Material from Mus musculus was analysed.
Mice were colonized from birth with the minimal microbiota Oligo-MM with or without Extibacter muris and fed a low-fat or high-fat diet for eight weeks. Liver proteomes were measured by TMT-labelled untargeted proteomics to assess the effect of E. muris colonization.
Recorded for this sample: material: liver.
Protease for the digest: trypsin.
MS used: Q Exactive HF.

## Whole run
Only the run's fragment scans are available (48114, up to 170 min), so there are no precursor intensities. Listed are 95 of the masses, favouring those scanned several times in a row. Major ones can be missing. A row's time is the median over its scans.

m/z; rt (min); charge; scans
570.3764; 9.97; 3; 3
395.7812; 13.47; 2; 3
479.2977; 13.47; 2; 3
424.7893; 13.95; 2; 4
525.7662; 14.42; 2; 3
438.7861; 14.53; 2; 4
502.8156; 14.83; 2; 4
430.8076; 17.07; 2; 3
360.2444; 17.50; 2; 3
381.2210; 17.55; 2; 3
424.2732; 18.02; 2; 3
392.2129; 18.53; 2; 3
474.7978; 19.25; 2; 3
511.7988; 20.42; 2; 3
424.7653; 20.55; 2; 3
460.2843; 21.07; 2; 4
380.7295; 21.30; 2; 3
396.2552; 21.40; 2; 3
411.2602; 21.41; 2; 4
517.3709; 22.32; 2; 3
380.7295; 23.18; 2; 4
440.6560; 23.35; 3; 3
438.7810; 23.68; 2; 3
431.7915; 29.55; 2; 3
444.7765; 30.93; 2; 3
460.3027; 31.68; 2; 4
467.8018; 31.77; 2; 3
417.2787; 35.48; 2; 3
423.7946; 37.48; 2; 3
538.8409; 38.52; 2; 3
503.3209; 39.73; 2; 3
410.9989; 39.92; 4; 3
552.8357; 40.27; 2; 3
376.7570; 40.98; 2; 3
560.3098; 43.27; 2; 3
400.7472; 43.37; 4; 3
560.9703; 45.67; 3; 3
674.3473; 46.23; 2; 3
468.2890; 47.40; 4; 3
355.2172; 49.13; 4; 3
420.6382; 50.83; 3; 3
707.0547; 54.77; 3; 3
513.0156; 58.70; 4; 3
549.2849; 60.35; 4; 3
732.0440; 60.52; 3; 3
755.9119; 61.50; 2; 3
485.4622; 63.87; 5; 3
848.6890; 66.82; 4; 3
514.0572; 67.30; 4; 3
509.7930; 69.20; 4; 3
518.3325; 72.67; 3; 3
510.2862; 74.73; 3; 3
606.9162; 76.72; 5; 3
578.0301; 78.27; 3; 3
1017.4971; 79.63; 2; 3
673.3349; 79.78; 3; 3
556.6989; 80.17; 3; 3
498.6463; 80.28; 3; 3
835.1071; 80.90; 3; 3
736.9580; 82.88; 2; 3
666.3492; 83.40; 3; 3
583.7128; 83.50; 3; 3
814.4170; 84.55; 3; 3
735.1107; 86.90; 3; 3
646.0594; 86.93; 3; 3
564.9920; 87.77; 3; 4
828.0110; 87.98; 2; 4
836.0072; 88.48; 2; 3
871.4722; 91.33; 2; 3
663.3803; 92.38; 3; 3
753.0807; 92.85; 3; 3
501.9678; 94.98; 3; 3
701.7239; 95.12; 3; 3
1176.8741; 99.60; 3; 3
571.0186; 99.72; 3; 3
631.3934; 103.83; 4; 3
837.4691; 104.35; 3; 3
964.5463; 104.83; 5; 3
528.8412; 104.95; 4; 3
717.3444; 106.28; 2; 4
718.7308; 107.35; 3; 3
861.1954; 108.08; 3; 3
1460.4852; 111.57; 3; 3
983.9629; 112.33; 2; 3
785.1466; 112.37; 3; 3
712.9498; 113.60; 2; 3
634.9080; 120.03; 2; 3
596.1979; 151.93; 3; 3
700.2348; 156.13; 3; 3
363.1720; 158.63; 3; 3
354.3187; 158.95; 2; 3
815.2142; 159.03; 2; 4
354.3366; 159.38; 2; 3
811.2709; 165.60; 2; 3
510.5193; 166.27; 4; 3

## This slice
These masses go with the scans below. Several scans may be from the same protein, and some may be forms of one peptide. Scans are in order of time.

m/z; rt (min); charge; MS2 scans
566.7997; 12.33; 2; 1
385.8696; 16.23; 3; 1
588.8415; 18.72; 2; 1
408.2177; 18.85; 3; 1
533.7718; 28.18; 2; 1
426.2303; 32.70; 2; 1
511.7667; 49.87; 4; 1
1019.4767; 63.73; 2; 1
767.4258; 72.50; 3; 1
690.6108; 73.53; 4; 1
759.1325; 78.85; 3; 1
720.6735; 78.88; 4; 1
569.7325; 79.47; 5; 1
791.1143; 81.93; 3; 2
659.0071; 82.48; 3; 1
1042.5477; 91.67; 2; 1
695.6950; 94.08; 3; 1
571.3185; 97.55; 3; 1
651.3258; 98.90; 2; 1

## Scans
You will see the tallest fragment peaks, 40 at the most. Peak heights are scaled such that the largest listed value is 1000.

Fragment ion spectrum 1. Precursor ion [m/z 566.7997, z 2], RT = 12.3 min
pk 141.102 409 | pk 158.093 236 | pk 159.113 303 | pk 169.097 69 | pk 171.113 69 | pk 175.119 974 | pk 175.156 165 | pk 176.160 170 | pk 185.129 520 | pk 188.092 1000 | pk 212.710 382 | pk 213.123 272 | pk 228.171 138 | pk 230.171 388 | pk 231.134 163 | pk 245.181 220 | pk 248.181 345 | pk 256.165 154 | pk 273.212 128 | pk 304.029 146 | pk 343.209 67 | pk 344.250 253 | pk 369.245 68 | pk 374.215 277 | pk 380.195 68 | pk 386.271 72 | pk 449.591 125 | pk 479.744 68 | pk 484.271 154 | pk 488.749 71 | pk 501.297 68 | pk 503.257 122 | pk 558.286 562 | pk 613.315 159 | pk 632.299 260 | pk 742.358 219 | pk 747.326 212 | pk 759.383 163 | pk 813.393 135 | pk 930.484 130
Ions assigned: [(175.119, "y1+"), (374.215, "y3+"), (503.257, "y4+"), (632.299, "y5+"), (747.326, "y6+"), (386.271, "b1+"), (501.297, "b2+"), (759.383, "b4+"), (380.195, "b4++"), (479.744, "b6++"), (158.093, "y1-NH3+"), (484.271, "b2-NH3+"), (613.315, "b3-NH3+"), (742.358, "b4-NH3+"), (813.393, "b5-NH3+"), (558.286, "precursor-NH3++"), (230.171, "intact tag")]
Best hit: (tmt)-RDEEAQR
Estimated probability: 0.99
Protein: Golgi integral membrane protein 4 (Golim4, Q8BXA1) (or a close relative)

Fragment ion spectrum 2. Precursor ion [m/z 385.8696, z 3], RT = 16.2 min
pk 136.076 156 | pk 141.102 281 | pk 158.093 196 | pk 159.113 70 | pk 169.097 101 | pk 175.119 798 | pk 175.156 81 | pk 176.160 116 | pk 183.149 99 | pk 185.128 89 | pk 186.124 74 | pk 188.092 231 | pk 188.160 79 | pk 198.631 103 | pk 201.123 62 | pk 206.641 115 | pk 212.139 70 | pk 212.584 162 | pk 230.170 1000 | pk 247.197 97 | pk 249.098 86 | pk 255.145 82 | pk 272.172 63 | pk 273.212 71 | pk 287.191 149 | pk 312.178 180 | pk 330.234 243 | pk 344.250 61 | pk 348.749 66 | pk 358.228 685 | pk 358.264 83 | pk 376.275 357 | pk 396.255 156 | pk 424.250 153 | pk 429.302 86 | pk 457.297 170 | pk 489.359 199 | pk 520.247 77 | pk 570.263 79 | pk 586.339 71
Ions assigned: [(175.119, "y1+"), (312.178, "y2+"), (570.263, "y4+"), (358.228, "b1+"), (457.297, "b2+"), (586.339, "b3+"), (158.093, "y1-NH3+"), (330.234, "a1+"), (429.302, "a2+"), (230.170, "intact tag")]
Best hit: (tmt)-QVEEEHR
Estimated probability: 0.95
Protein: Golgi integral membrane protein 4 (Golim4, Q8BXA1)

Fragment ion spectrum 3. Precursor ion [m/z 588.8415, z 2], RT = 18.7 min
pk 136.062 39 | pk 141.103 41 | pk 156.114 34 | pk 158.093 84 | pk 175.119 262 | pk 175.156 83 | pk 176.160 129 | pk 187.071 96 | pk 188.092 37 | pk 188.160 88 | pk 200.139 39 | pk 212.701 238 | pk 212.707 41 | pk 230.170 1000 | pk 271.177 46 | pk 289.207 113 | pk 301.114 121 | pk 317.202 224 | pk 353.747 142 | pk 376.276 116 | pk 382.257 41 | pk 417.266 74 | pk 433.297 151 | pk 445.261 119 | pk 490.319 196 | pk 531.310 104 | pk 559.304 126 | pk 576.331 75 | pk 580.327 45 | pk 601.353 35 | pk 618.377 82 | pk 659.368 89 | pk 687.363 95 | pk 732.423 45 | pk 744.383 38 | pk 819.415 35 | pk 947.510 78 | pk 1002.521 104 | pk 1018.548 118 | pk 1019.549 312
Ions assigned: [(376.276, "y1+"), (433.297, "y2+"), (490.319, "y3+"), (618.377, "y4+"), (732.423, "y5+"), (317.202, "b1+"), (445.261, "b2+"), (559.304, "b3+"), (687.363, "b4+"), (744.383, "b5+"), (601.353, "y4-NH3+"), (289.207, "a1+"), (417.266, "a2+"), (531.310, "a3+"), (659.368, "a4+"), (580.327, "precursor-NH3++"), (230.170, "intact tag")]
Best hit: (tmt)-SQNQGGK(tmt)
Estimated probability: 0.99
Protein: Glutathione S-transferase P 1 (Gstp1, P19157) (or a close relative)

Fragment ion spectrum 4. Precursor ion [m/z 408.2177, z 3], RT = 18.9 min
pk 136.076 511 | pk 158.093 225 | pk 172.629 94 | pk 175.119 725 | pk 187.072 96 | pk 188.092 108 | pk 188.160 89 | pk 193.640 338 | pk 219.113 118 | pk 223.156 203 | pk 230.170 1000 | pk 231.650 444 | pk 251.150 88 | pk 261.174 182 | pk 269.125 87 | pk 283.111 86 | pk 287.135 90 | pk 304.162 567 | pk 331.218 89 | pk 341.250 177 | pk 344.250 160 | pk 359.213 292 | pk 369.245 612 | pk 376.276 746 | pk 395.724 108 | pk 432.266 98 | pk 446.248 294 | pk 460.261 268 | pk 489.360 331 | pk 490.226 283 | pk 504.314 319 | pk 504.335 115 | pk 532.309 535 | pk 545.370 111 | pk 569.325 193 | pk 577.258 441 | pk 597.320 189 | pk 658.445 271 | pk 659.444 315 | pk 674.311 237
Ions assigned: [(175.119, "y1+"), (304.162, "y2+"), (490.226, "y4+"), (577.258, "y5+"), (674.311, "y6+"), (193.640, "b1++"), (395.724, "b5++"), (158.093, "y1-NH3+"), (287.135, "y2-NH3+"), (532.309, "b2-NH3+"), (136.076, "imm. Y"), (230.170, "intact tag")]
Best hit: (tmt)-RYPSGEER
Estimated probability: 0.99
Protein: NADH dehydrogenase [ubiquinone] iron-sulfur protein 8, mitochondrial (Ndufs8, Q8K3J1)

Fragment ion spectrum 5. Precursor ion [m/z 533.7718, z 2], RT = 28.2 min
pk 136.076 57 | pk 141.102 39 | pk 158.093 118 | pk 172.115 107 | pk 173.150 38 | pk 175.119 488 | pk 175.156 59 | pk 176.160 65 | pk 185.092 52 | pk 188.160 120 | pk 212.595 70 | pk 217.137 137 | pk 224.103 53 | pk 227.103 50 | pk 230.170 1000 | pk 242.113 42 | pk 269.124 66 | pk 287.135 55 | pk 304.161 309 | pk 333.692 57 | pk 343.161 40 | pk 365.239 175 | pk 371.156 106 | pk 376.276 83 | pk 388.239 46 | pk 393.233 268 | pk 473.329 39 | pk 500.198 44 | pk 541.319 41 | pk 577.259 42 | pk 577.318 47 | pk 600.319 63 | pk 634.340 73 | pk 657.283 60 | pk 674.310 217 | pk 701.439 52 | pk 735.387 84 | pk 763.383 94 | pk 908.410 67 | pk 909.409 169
Relative to scan 4, this peptide measures about 156.10 Da lighter. The peaks in common include scan 4's y1+, y2+, y5+ and y6+.
Ions assigned: [(175.119, "y1+"), (304.161, "y2+"), (577.259, "y5+"), (674.310, "y6+"), (393.233, "b1+"), (577.318, "b3+"), (634.340, "b4+"), (763.383, "b5+"), (158.093, "y1-NH3+"), (287.135, "y2-NH3+"), (657.283, "y6-NH3+"), (365.239, "a1+"), (735.387, "a5+"), (185.092, "int(PS)"), (224.103, "int(PSG-H2O)"), (242.113, "int(PSG)"), (371.156, "int(PSGE)"), (500.198, "int(PSGEE)"), (136.076, "imm. Y"), (230.170, "intact tag")]
Best hit: (tmt)-YPSGEER
Estimated probability: 0.99
Protein: NADH dehydrogenase [ubiquinone] iron-sulfur protein 8, mitochondrial (Ndufs8, Q8K3J1)

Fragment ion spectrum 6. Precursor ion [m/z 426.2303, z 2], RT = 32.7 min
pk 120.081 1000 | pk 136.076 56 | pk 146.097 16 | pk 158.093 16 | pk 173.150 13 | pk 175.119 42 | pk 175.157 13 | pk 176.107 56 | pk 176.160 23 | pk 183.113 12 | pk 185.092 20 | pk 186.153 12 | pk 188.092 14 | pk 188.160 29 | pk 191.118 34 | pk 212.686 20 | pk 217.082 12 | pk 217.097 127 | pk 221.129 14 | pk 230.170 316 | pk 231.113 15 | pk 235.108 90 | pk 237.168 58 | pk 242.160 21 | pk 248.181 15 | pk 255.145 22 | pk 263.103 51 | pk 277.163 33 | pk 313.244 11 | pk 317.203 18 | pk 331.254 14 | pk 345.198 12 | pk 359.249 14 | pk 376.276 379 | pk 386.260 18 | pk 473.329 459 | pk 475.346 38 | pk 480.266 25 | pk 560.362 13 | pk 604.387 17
Ions assigned: -
Best hit: no peptide assigned

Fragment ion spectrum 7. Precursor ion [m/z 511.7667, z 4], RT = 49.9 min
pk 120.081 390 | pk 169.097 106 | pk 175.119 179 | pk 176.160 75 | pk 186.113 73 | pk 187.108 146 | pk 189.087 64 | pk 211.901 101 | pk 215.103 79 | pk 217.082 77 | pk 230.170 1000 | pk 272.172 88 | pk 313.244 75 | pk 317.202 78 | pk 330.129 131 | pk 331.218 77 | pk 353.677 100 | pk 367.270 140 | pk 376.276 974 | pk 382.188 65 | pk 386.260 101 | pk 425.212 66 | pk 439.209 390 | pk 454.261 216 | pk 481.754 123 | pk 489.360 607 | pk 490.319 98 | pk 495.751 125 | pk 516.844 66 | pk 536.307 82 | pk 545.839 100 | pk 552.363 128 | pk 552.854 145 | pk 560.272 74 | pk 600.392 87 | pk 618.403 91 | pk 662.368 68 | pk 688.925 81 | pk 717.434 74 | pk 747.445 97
Ions assigned: [(376.276, "y1+"), (489.360, "y2+"), (317.202, "b1+"), (454.261, "b2+"), (353.677, "b4++"), (382.188, "b5++"), (439.209, "b6++"), (495.751, "b7++"), (560.272, "b8++"), (189.087, "int(ES-CO)"), (217.082, "int(ES)"), (120.081, "imm. F"), (230.170, "intact tag")]
Best hit: (tmt)-SHHDGNLESDSFLK(tmt)
Estimated probability: 0.99
Protein: Protein SON (Son, Q9QX47)

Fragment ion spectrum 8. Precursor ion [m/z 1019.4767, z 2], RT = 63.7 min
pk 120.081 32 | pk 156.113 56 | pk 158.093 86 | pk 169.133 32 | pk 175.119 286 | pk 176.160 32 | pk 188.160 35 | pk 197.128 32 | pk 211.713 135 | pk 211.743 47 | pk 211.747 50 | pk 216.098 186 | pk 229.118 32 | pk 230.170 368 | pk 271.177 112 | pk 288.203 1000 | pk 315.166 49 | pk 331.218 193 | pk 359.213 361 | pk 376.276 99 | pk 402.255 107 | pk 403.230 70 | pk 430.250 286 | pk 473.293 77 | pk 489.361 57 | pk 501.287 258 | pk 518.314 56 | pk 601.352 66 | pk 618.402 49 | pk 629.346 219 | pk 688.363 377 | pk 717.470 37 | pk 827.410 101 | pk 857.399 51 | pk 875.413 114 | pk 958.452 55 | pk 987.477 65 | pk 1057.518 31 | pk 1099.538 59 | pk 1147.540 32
Ions assigned: [(175.119, "y1+"), (288.203, "y2+"), (403.230, "y3+"), (688.363, "y6+"), (359.213, "b1+"), (430.250, "b2+"), (501.287, "b3+"), (629.346, "b4+"), (875.413, "b6+"), (158.093, "y1-NH3+"), (271.177, "y2-NH3+"), (1099.538, "y10-CH4SO+"), (857.399, "b6-H2O+"), (958.452, "b7-CH4SO+"), (1057.518, "b8-CH4SO+"), (331.218, "a1+"), (402.255, "a2+"), (473.293, "a3+"), (601.352, "a4+"), (987.477, "precursor-CH4SO++"), (229.118, "int(VE)"), (230.170, "intact tag")]
Best hit: (tmt)-EAAQMDM(ox)VNDGVEDLR
Estimated probability: 0.95
Protein: Glutathione S-transferase P 1 (Gstp1, P19157)

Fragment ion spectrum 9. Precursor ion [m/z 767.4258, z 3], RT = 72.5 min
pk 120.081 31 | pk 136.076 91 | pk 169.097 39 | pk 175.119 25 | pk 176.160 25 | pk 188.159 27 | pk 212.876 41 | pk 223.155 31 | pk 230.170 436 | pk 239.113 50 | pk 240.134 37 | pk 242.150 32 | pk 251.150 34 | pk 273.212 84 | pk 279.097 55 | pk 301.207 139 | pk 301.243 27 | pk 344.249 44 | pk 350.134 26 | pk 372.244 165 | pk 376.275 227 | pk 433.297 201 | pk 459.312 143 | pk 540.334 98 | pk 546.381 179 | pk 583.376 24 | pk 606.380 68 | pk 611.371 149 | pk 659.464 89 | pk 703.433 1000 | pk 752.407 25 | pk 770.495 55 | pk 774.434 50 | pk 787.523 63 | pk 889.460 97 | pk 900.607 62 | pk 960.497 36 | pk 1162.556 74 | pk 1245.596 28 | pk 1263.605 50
Ions assigned: [(376.275, "y1+"), (433.297, "y2+"), (546.381, "y3+"), (659.464, "y4+"), (787.523, "y5+"), (900.607, "y6+"), (301.207, "b1+"), (372.244, "b2+"), (540.334, "b4+"), (611.371, "b5+"), (774.434, "b6+"), (889.460, "b7+"), (960.497, "b8+"), (1162.556, "b10+"), (1263.605, "b11+"), (770.495, "y5-NH3+"), (1245.596, "b11-H2O+"), (273.212, "a1+"), (344.249, "a2+"), (583.376, "a5+"), (169.097, "int(AP)"), (223.155, "int(HL-CO)"), (239.113, "int(TH)"), (240.134, "int(APA)"), (242.150, "int(LQ)"), (251.150, "int(HL)"), (279.097, "int(YD)"), (350.134, "int(AYD)"), (136.076, "imm. Y"), (230.170, "intact tag")]
Best hit: (tmt)-AAPAAYDASDTHLQILGK(tmt)
Estimated probability: 0.99
Protein: Guanidinoacetate N-methyltransferase (Gamt, O35969)

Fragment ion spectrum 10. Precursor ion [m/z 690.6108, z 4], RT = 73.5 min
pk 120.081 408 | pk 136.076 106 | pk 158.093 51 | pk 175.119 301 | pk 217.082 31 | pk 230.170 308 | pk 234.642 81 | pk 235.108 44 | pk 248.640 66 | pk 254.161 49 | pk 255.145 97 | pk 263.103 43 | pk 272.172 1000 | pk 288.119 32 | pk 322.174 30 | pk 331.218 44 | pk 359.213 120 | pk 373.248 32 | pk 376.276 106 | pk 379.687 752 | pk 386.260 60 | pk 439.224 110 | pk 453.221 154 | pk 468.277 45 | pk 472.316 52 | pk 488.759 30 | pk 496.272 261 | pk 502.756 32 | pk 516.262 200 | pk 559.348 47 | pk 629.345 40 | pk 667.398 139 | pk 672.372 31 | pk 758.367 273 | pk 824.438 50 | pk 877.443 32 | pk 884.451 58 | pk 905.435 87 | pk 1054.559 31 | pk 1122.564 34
Ions assigned: [(175.119, "y1+"), (272.172, "y2+"), (359.213, "b1+"), (496.272, "b2+"), (248.640, "b2++"), (322.174, "b3++"), (758.367, "b4+"), (379.687, "b4++"), (905.435, "b5+"), (453.221, "b5++"), (502.756, "b6++"), (158.093, "y1-NH3+"), (254.161, "y2-H2O+"), (255.145, "y2-NH3+"), (331.218, "a1+"), (468.277, "a2+"), (877.443, "a5+"), (217.082, "int(SE)"), (235.108, "int(FD-CO)"), (263.103, "int(FD)"), (288.119, "int(SEA)"), (667.398, "int(PK(tmt)PD)"), (672.372, "int(GC(cam)PK(tmt))"), (120.081, "imm. F"), (230.170, "intact tag")]
Best hit: (tmt)-EHFDFVLTSEAVGC(cam)PK(tmt)PDPR
Estimated probability: 0.90
Protein: Haloacid dehalogenase-like hydrolase domain-containing protein 3 (Hdhd3, Q9CYW4)

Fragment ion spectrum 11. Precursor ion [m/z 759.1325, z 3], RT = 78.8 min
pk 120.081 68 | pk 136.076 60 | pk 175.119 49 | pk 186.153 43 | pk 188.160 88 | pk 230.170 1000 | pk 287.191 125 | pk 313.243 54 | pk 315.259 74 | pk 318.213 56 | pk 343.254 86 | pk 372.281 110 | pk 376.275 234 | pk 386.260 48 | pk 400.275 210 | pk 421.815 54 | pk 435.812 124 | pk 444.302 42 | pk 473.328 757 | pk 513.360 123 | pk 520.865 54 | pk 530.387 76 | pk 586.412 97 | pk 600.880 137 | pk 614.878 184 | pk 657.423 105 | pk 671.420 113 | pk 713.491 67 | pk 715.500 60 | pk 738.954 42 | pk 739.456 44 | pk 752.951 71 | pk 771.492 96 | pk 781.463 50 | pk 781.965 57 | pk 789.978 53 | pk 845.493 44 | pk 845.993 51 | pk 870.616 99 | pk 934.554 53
Ions assigned: [(376.275, "y1+"), (473.328, "y2+"), (586.412, "y3+"), (771.492, "y5+"), (934.554, "y6+"), (287.191, "b1+"), (400.275, "b2+"), (513.360, "b3+"), (870.616, "b4+"), (435.812, "b4++"), (614.878, "b7++"), (671.420, "b8++"), (752.951, "b9++"), (781.463, "b10++"), (845.493, "b11++"), (372.281, "a2+"), (136.076, "imm. Y"), (230.170, "intact tag"), (781.965, "b10++ isotope"), (845.993, "b11++ isotope")]
Best hit: (tmt)-GLLK(tmt)PTC(cam)LYGQLPK(tmt)
Estimated probability: 0.99
Protein: Glutathione S-transferase P 1 (Gstp1, P19157) (or a close relative)

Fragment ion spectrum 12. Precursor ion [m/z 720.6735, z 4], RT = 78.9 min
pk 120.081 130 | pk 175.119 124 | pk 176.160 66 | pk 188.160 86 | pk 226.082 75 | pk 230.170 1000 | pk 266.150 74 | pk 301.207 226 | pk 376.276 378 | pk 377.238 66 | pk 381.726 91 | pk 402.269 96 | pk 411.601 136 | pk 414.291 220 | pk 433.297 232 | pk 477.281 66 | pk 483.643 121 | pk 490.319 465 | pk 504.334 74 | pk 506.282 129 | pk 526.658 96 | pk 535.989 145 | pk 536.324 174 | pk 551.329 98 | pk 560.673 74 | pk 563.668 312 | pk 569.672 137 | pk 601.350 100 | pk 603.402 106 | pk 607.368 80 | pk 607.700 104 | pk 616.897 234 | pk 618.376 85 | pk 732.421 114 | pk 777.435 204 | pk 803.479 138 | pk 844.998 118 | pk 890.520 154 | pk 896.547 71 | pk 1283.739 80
Compared with scan 3, this peptide measures about 1703.00 Da heavier. The peaks in common include scan 3's y1+, y2+, y3+, y4+ and y5+.
Ions assigned: [(376.276, "y1+"), (433.297, "y2+"), (490.319, "y3+"), (618.376, "y4+"), (732.421, "y5+"), (301.207, "b1+"), (414.291, "b2+"), (381.726, "b5++"), (616.897, "b7++"), (411.601, "b7+++"), (803.479, "b10++"), (535.989, "b10+++"), (569.672, "b11+++"), (607.368, "b12+++"), (601.350, "y4-NH3+"), (844.998, "b11-H2O++"), (120.081, "imm. F"), (230.170, "intact tag"), (536.324, "b10+++ isotope"), (607.700, "b12+++ isotope")]
Best hit: (tmt)-ALPGH(cam)LK(tmt)PFETLLSQNQGGK(tmt)
Estimated probability: 0.70
Protein: Glutathione S-transferase P 1 (Gstp1, P19157) (or a close relative), if the peptide is right

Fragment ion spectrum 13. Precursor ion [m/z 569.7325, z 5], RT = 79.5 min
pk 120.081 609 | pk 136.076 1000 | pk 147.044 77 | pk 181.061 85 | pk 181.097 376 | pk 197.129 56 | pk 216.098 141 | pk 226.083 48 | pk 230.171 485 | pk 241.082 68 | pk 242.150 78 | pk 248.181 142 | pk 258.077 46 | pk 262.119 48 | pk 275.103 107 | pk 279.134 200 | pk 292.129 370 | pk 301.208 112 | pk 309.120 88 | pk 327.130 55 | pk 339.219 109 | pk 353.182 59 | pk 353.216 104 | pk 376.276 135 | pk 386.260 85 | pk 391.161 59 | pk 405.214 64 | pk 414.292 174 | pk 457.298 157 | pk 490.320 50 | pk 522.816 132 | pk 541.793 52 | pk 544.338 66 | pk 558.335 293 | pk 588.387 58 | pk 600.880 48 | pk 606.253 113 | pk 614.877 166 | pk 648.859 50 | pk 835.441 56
Ions assigned: -
Best hit: unknown

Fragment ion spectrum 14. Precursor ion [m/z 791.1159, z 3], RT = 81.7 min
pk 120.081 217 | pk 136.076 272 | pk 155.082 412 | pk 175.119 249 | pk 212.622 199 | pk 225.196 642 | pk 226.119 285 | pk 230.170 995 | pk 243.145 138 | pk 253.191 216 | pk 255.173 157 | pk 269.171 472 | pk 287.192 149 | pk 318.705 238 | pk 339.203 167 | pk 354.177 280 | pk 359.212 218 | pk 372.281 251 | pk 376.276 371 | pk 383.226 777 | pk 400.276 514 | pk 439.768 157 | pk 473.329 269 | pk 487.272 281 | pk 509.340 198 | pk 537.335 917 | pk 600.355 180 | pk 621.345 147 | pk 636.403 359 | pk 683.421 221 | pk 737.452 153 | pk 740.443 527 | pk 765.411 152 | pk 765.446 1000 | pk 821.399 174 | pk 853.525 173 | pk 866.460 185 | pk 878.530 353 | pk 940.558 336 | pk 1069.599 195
Ions assigned: [(175.119, "y1+"), (683.421, "y6+"), (740.443, "y7+"), (853.525, "y8+"), (940.558, "y9+"), (1069.599, "y10+"), (287.192, "b1+"), (400.276, "b2+"), (537.335, "b3+"), (269.171, "b3++"), (636.403, "b4+"), (318.705, "b4++"), (765.446, "b5+"), (383.226, "b5++"), (878.530, "b6+"), (439.768, "b6++"), (372.281, "a2+"), (509.340, "a3+"), (737.452, "a5+"), (155.082, "int(PG)"), (226.119, "int(PGA)"), (339.203, "int(PLQ)"), (354.177, "int(PGAQ)"), (230.170, "intact tag")]
Best hit: (tmt)-GIHVEIPGAQAESLGPLQVAR
Estimated probability: 0.99
Protein: Electron transfer flavoprotein subunit beta (Etfb, Q9DCW4)

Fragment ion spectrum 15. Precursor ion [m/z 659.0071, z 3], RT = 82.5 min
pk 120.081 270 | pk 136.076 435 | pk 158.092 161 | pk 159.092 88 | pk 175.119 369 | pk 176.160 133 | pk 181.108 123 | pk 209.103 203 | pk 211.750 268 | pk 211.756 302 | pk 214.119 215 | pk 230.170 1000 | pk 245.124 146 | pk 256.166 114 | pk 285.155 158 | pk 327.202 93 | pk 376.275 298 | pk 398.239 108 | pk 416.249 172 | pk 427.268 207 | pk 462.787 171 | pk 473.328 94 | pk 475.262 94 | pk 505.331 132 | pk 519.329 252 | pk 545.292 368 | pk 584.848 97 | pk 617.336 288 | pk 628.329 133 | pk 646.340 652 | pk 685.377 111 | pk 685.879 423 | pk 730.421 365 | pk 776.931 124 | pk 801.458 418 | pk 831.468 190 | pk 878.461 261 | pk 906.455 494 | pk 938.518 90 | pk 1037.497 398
Ions assigned: [(175.119, "y1+"), (475.262, "y5+"), (617.336, "y7+"), (730.421, "y8+"), (801.458, "y9+"), (938.518, "y10+"), (416.249, "b1+"), (545.292, "b2+"), (646.340, "b3+"), (906.455, "b5+"), (1037.497, "b6+"), (158.092, "y1-NH3+"), (245.124, "y2-NH3+"), (628.329, "b3-H2O+"), (878.461, "a5+"), (181.108, "int(HA-CO)"), (209.103, "int(HA)"), (214.119, "int(AAA)"), (256.166, "int(ALA)"), (285.155, "int(AAAA)"), (327.202, "int(ALAA)"), (136.076, "imm. Y"), (159.092, "imm. W"), (230.170, "intact tag")]
Best hit: (tmt)-WETPYMHALAAAAASR
Estimated probability: 0.99
Protein: Guanidinoacetate N-methyltransferase (Gamt, O35969)

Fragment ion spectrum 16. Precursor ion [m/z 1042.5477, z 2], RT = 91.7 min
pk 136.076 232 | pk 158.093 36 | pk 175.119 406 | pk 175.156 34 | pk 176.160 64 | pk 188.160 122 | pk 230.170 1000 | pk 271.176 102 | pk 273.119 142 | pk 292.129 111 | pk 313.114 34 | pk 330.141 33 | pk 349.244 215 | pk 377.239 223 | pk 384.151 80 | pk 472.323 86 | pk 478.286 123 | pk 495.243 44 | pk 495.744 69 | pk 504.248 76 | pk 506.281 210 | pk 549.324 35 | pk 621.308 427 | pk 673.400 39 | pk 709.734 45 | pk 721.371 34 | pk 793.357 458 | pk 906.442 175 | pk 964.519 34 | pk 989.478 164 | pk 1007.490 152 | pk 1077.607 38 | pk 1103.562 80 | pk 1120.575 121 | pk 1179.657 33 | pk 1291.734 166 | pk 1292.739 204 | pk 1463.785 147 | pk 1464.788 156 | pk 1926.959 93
Ions assigned: [(175.119, "y1+"), (472.323, "y4+"), (673.400, "y6+"), (964.519, "y8+"), (1077.607, "y9+"), (1291.734, "y11+"), (1463.785, "y13+"), (377.239, "b1+"), (506.281, "b2+"), (621.308, "b3+"), (793.357, "b5+"), (906.442, "b6+"), (1007.490, "b7+"), (1120.575, "b8+"), (158.093, "y1-NH3+"), (271.176, "y2-NH3+"), (989.478, "b7-H2O+"), (349.244, "a1+"), (478.286, "a2+"), (273.119, "int(SNA)"), (292.129, "int(YQ)"), (330.141, "int(QSN)"), (136.076, "imm. Y"), (230.170, "intact tag"), (1292.739, "y11+ isotope"), (1464.788, "y13+ isotope")]
Best hit: (tmt)-FEDGDLTLYQSNAILR
Estimated probability: 0.99
Protein: Glutathione S-transferase P 1 (Gstp1, P19157) (or a close relative)

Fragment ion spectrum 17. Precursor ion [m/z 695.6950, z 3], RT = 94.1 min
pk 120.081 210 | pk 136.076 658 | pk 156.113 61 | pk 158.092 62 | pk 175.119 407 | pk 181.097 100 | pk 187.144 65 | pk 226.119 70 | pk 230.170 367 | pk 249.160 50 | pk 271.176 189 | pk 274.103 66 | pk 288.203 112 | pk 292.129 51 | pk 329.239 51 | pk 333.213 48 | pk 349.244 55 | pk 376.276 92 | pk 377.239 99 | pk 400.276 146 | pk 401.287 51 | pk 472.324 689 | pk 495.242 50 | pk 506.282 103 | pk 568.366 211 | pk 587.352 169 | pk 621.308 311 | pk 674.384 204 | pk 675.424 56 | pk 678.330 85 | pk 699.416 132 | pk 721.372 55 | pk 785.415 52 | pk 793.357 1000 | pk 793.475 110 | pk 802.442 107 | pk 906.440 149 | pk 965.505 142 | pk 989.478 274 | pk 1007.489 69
Relative to scan 16, the neutral mass is about 0.98 Da heavier. The peaks in common include that scan's b1+, b2+, b3+, b5+, b6+, b7+, y1+ and y4+. Shifted by that mass: scan 16's y6+ to 674.384, y8+ to 965.505.
Ions assigned: [(175.119, "y1+"), (288.203, "y2+"), (401.287, "y3+"), (472.324, "y4+"), (587.352, "y5+"), (674.384, "y6+"), (802.442, "y7+"), (965.505, "y8+"), (377.239, "b1+"), (506.282, "b2+"), (621.308, "b3+"), (678.330, "b4+"), (793.357, "b5+"), (906.440, "b6+"), (1007.489, "b7+"), (158.092, "y1-NH3+"), (271.176, "y2-NH3+"), (785.415, "y7-NH3+"), (989.478, "b7-H2O+"), (349.244, "a1+"), (274.103, "int(SN(deam)A)"), (292.129, "int(YQ)"), (120.081, "imm. F"), (136.076, "imm. Y"), (230.170, "intact tag")]
Best hit: (tmt)-FEDGDLTLYQSN(deam)AILR
Estimated probability: 0.99
Protein: Glutathione S-transferase P 1 (Gstp1, P19157) (or a close relative)

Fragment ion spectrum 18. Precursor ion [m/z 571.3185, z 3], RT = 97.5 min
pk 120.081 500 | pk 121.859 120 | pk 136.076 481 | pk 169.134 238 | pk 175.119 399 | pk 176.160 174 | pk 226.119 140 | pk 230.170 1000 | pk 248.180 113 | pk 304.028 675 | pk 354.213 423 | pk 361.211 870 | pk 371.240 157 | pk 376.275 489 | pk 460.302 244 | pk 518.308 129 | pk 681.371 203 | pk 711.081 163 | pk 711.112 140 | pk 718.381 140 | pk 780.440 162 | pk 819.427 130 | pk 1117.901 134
Ions assigned: [(175.119, "y1+"), (371.240, "y3+"), (518.308, "y4+"), (681.371, "y5+"), (780.440, "y6+"), (361.211, "b1+"), (718.381, "b4+"), (819.427, "b5+"), (354.213, "y3-NH3+"), (120.081, "imm. F"), (136.076, "imm. Y"), (230.170, "intact tag")]
Best hit: (tmt)-MPPYTIVYFPVR
Estimated probability: 0.99
Protein: Glutathione S-transferase P 1 (Gstp1, P19157)

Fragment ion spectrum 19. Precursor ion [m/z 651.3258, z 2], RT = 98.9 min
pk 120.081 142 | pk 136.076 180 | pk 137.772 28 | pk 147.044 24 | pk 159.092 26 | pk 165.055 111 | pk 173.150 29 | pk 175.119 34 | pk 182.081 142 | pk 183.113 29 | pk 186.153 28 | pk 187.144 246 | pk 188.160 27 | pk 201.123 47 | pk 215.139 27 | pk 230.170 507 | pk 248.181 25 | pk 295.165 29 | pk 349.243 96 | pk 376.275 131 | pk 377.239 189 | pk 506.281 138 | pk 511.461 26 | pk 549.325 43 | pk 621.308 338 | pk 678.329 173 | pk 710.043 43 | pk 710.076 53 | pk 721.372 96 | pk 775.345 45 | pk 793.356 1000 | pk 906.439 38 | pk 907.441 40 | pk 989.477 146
Against scan 16, the neutral mass is about 782.44 Da lighter. Shared peaks include scan 16's b1+, b2+, b3+, b5+ and b6+. Shifted by that mass: scan 16's y8+ to 182.081 (y1+ here), y9+ to 295.165 (y2+ here).
Ions assigned: [(182.081, "y1+"), (295.165, "y2+"), (377.239, "b1+"), (506.281, "b2+"), (621.308, "b3+"), (678.329, "b4+"), (793.356, "b5+"), (906.439, "b6+"), (775.345, "b5-H2O+"), (989.477, "b7-H2O+"), (349.243, "a1+"), (187.144, "int(LT-CO)"), (215.139, "int(LT)"), (120.081, "imm. F"), (136.076, "imm. Y"), (230.170, "intact tag"), (907.441, "b6+ isotope")]
Best hit: (tmt)-FEDGDLTLY
Estimated probability: 0.99
Protein: Glutathione S-transferase P 1 (Gstp1, P19157) (or a close relative)

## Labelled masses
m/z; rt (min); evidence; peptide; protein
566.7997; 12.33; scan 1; (tmt)-RDEEAQR; Golim4 (or a close relative)
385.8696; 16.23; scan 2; (tmt)-QVEEEHR; Golim4
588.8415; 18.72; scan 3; (tmt)-SQNQGGK(tmt); Gstp1 (or a close relative)
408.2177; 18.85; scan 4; (tmt)-RYPSGEER; Ndufs8
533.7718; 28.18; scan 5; (tmt)-YPSGEER; Ndufs8
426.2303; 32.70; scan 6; unknown; -
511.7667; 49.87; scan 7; (tmt)-SHHDGNLESDSFLK(tmt); Son
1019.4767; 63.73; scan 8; (tmt)-EAAQMDM(ox)VNDGVEDLR; Gstp1
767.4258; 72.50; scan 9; (tmt)-AAPAAYDASDTHLQILGK(tmt); Gamt
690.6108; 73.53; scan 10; (tmt)-EHFDFVLTSEAVGC(cam)PK(tmt)PDPR; Hdhd3
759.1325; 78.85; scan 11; (tmt)-GLLK(tmt)PTC(cam)LYGQLPK(tmt); Gstp1 (or a close relative)
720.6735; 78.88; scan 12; (tmt)-ALPGH(cam)LK(tmt)PFETLLSQNQGGK(tmt) (uncertain); Gstp1 (or a close relative), if the peptide is right
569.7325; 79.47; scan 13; unknown; -
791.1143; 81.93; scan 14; (tmt)-GIHVEIPGAQAESLGPLQVAR; Etfb
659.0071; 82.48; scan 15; (tmt)-WETPYMHALAAAAASR; Gamt
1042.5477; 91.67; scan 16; (tmt)-FEDGDLTLYQSNAILR; Gstp1 (or a close relative)
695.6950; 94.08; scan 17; (tmt)-FEDGDLTLYQSN(deam)AILR; Gstp1 (or a close relative)
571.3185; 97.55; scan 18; (tmt)-MPPYTIVYFPVR; Gstp1
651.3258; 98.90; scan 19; (tmt)-FEDGDLTLY; Gstp1 (or a close relative)

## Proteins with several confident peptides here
- Scans 1 and 2: 2 peptides of Golgi integral membrane protein 4 (Golim4, Q8BXA1). These scans cover residues 298-304 and 383-389 of its 655 residues. 1 of the peptides could also come from a close relative.
- Scans 3, 8, 11, 16, 17, 18 and 19: 6 peptides of Glutathione S-transferase P 1 (Gstp1, P19157). These scans cover residues 1-12, 42-71, 86-101 and 135-141 of its 210 residues. 4 of the peptides could also come from a close relative. Scan 12 may belong here too.
- Scans 4 and 5: 2 peptides of NADH dehydrogenase [ubiquinone] iron-sulfur protein 8, mitochondrial (Ndufs8, Q8K3J1). These scans cover residues 105-112 of its 212 residues.
- Scans 9 and 15: 2 peptides of Guanidinoacetate N-methyltransferase (Gamt, O35969). These scans cover residues 22-39 and 45-60 of its 236 residues.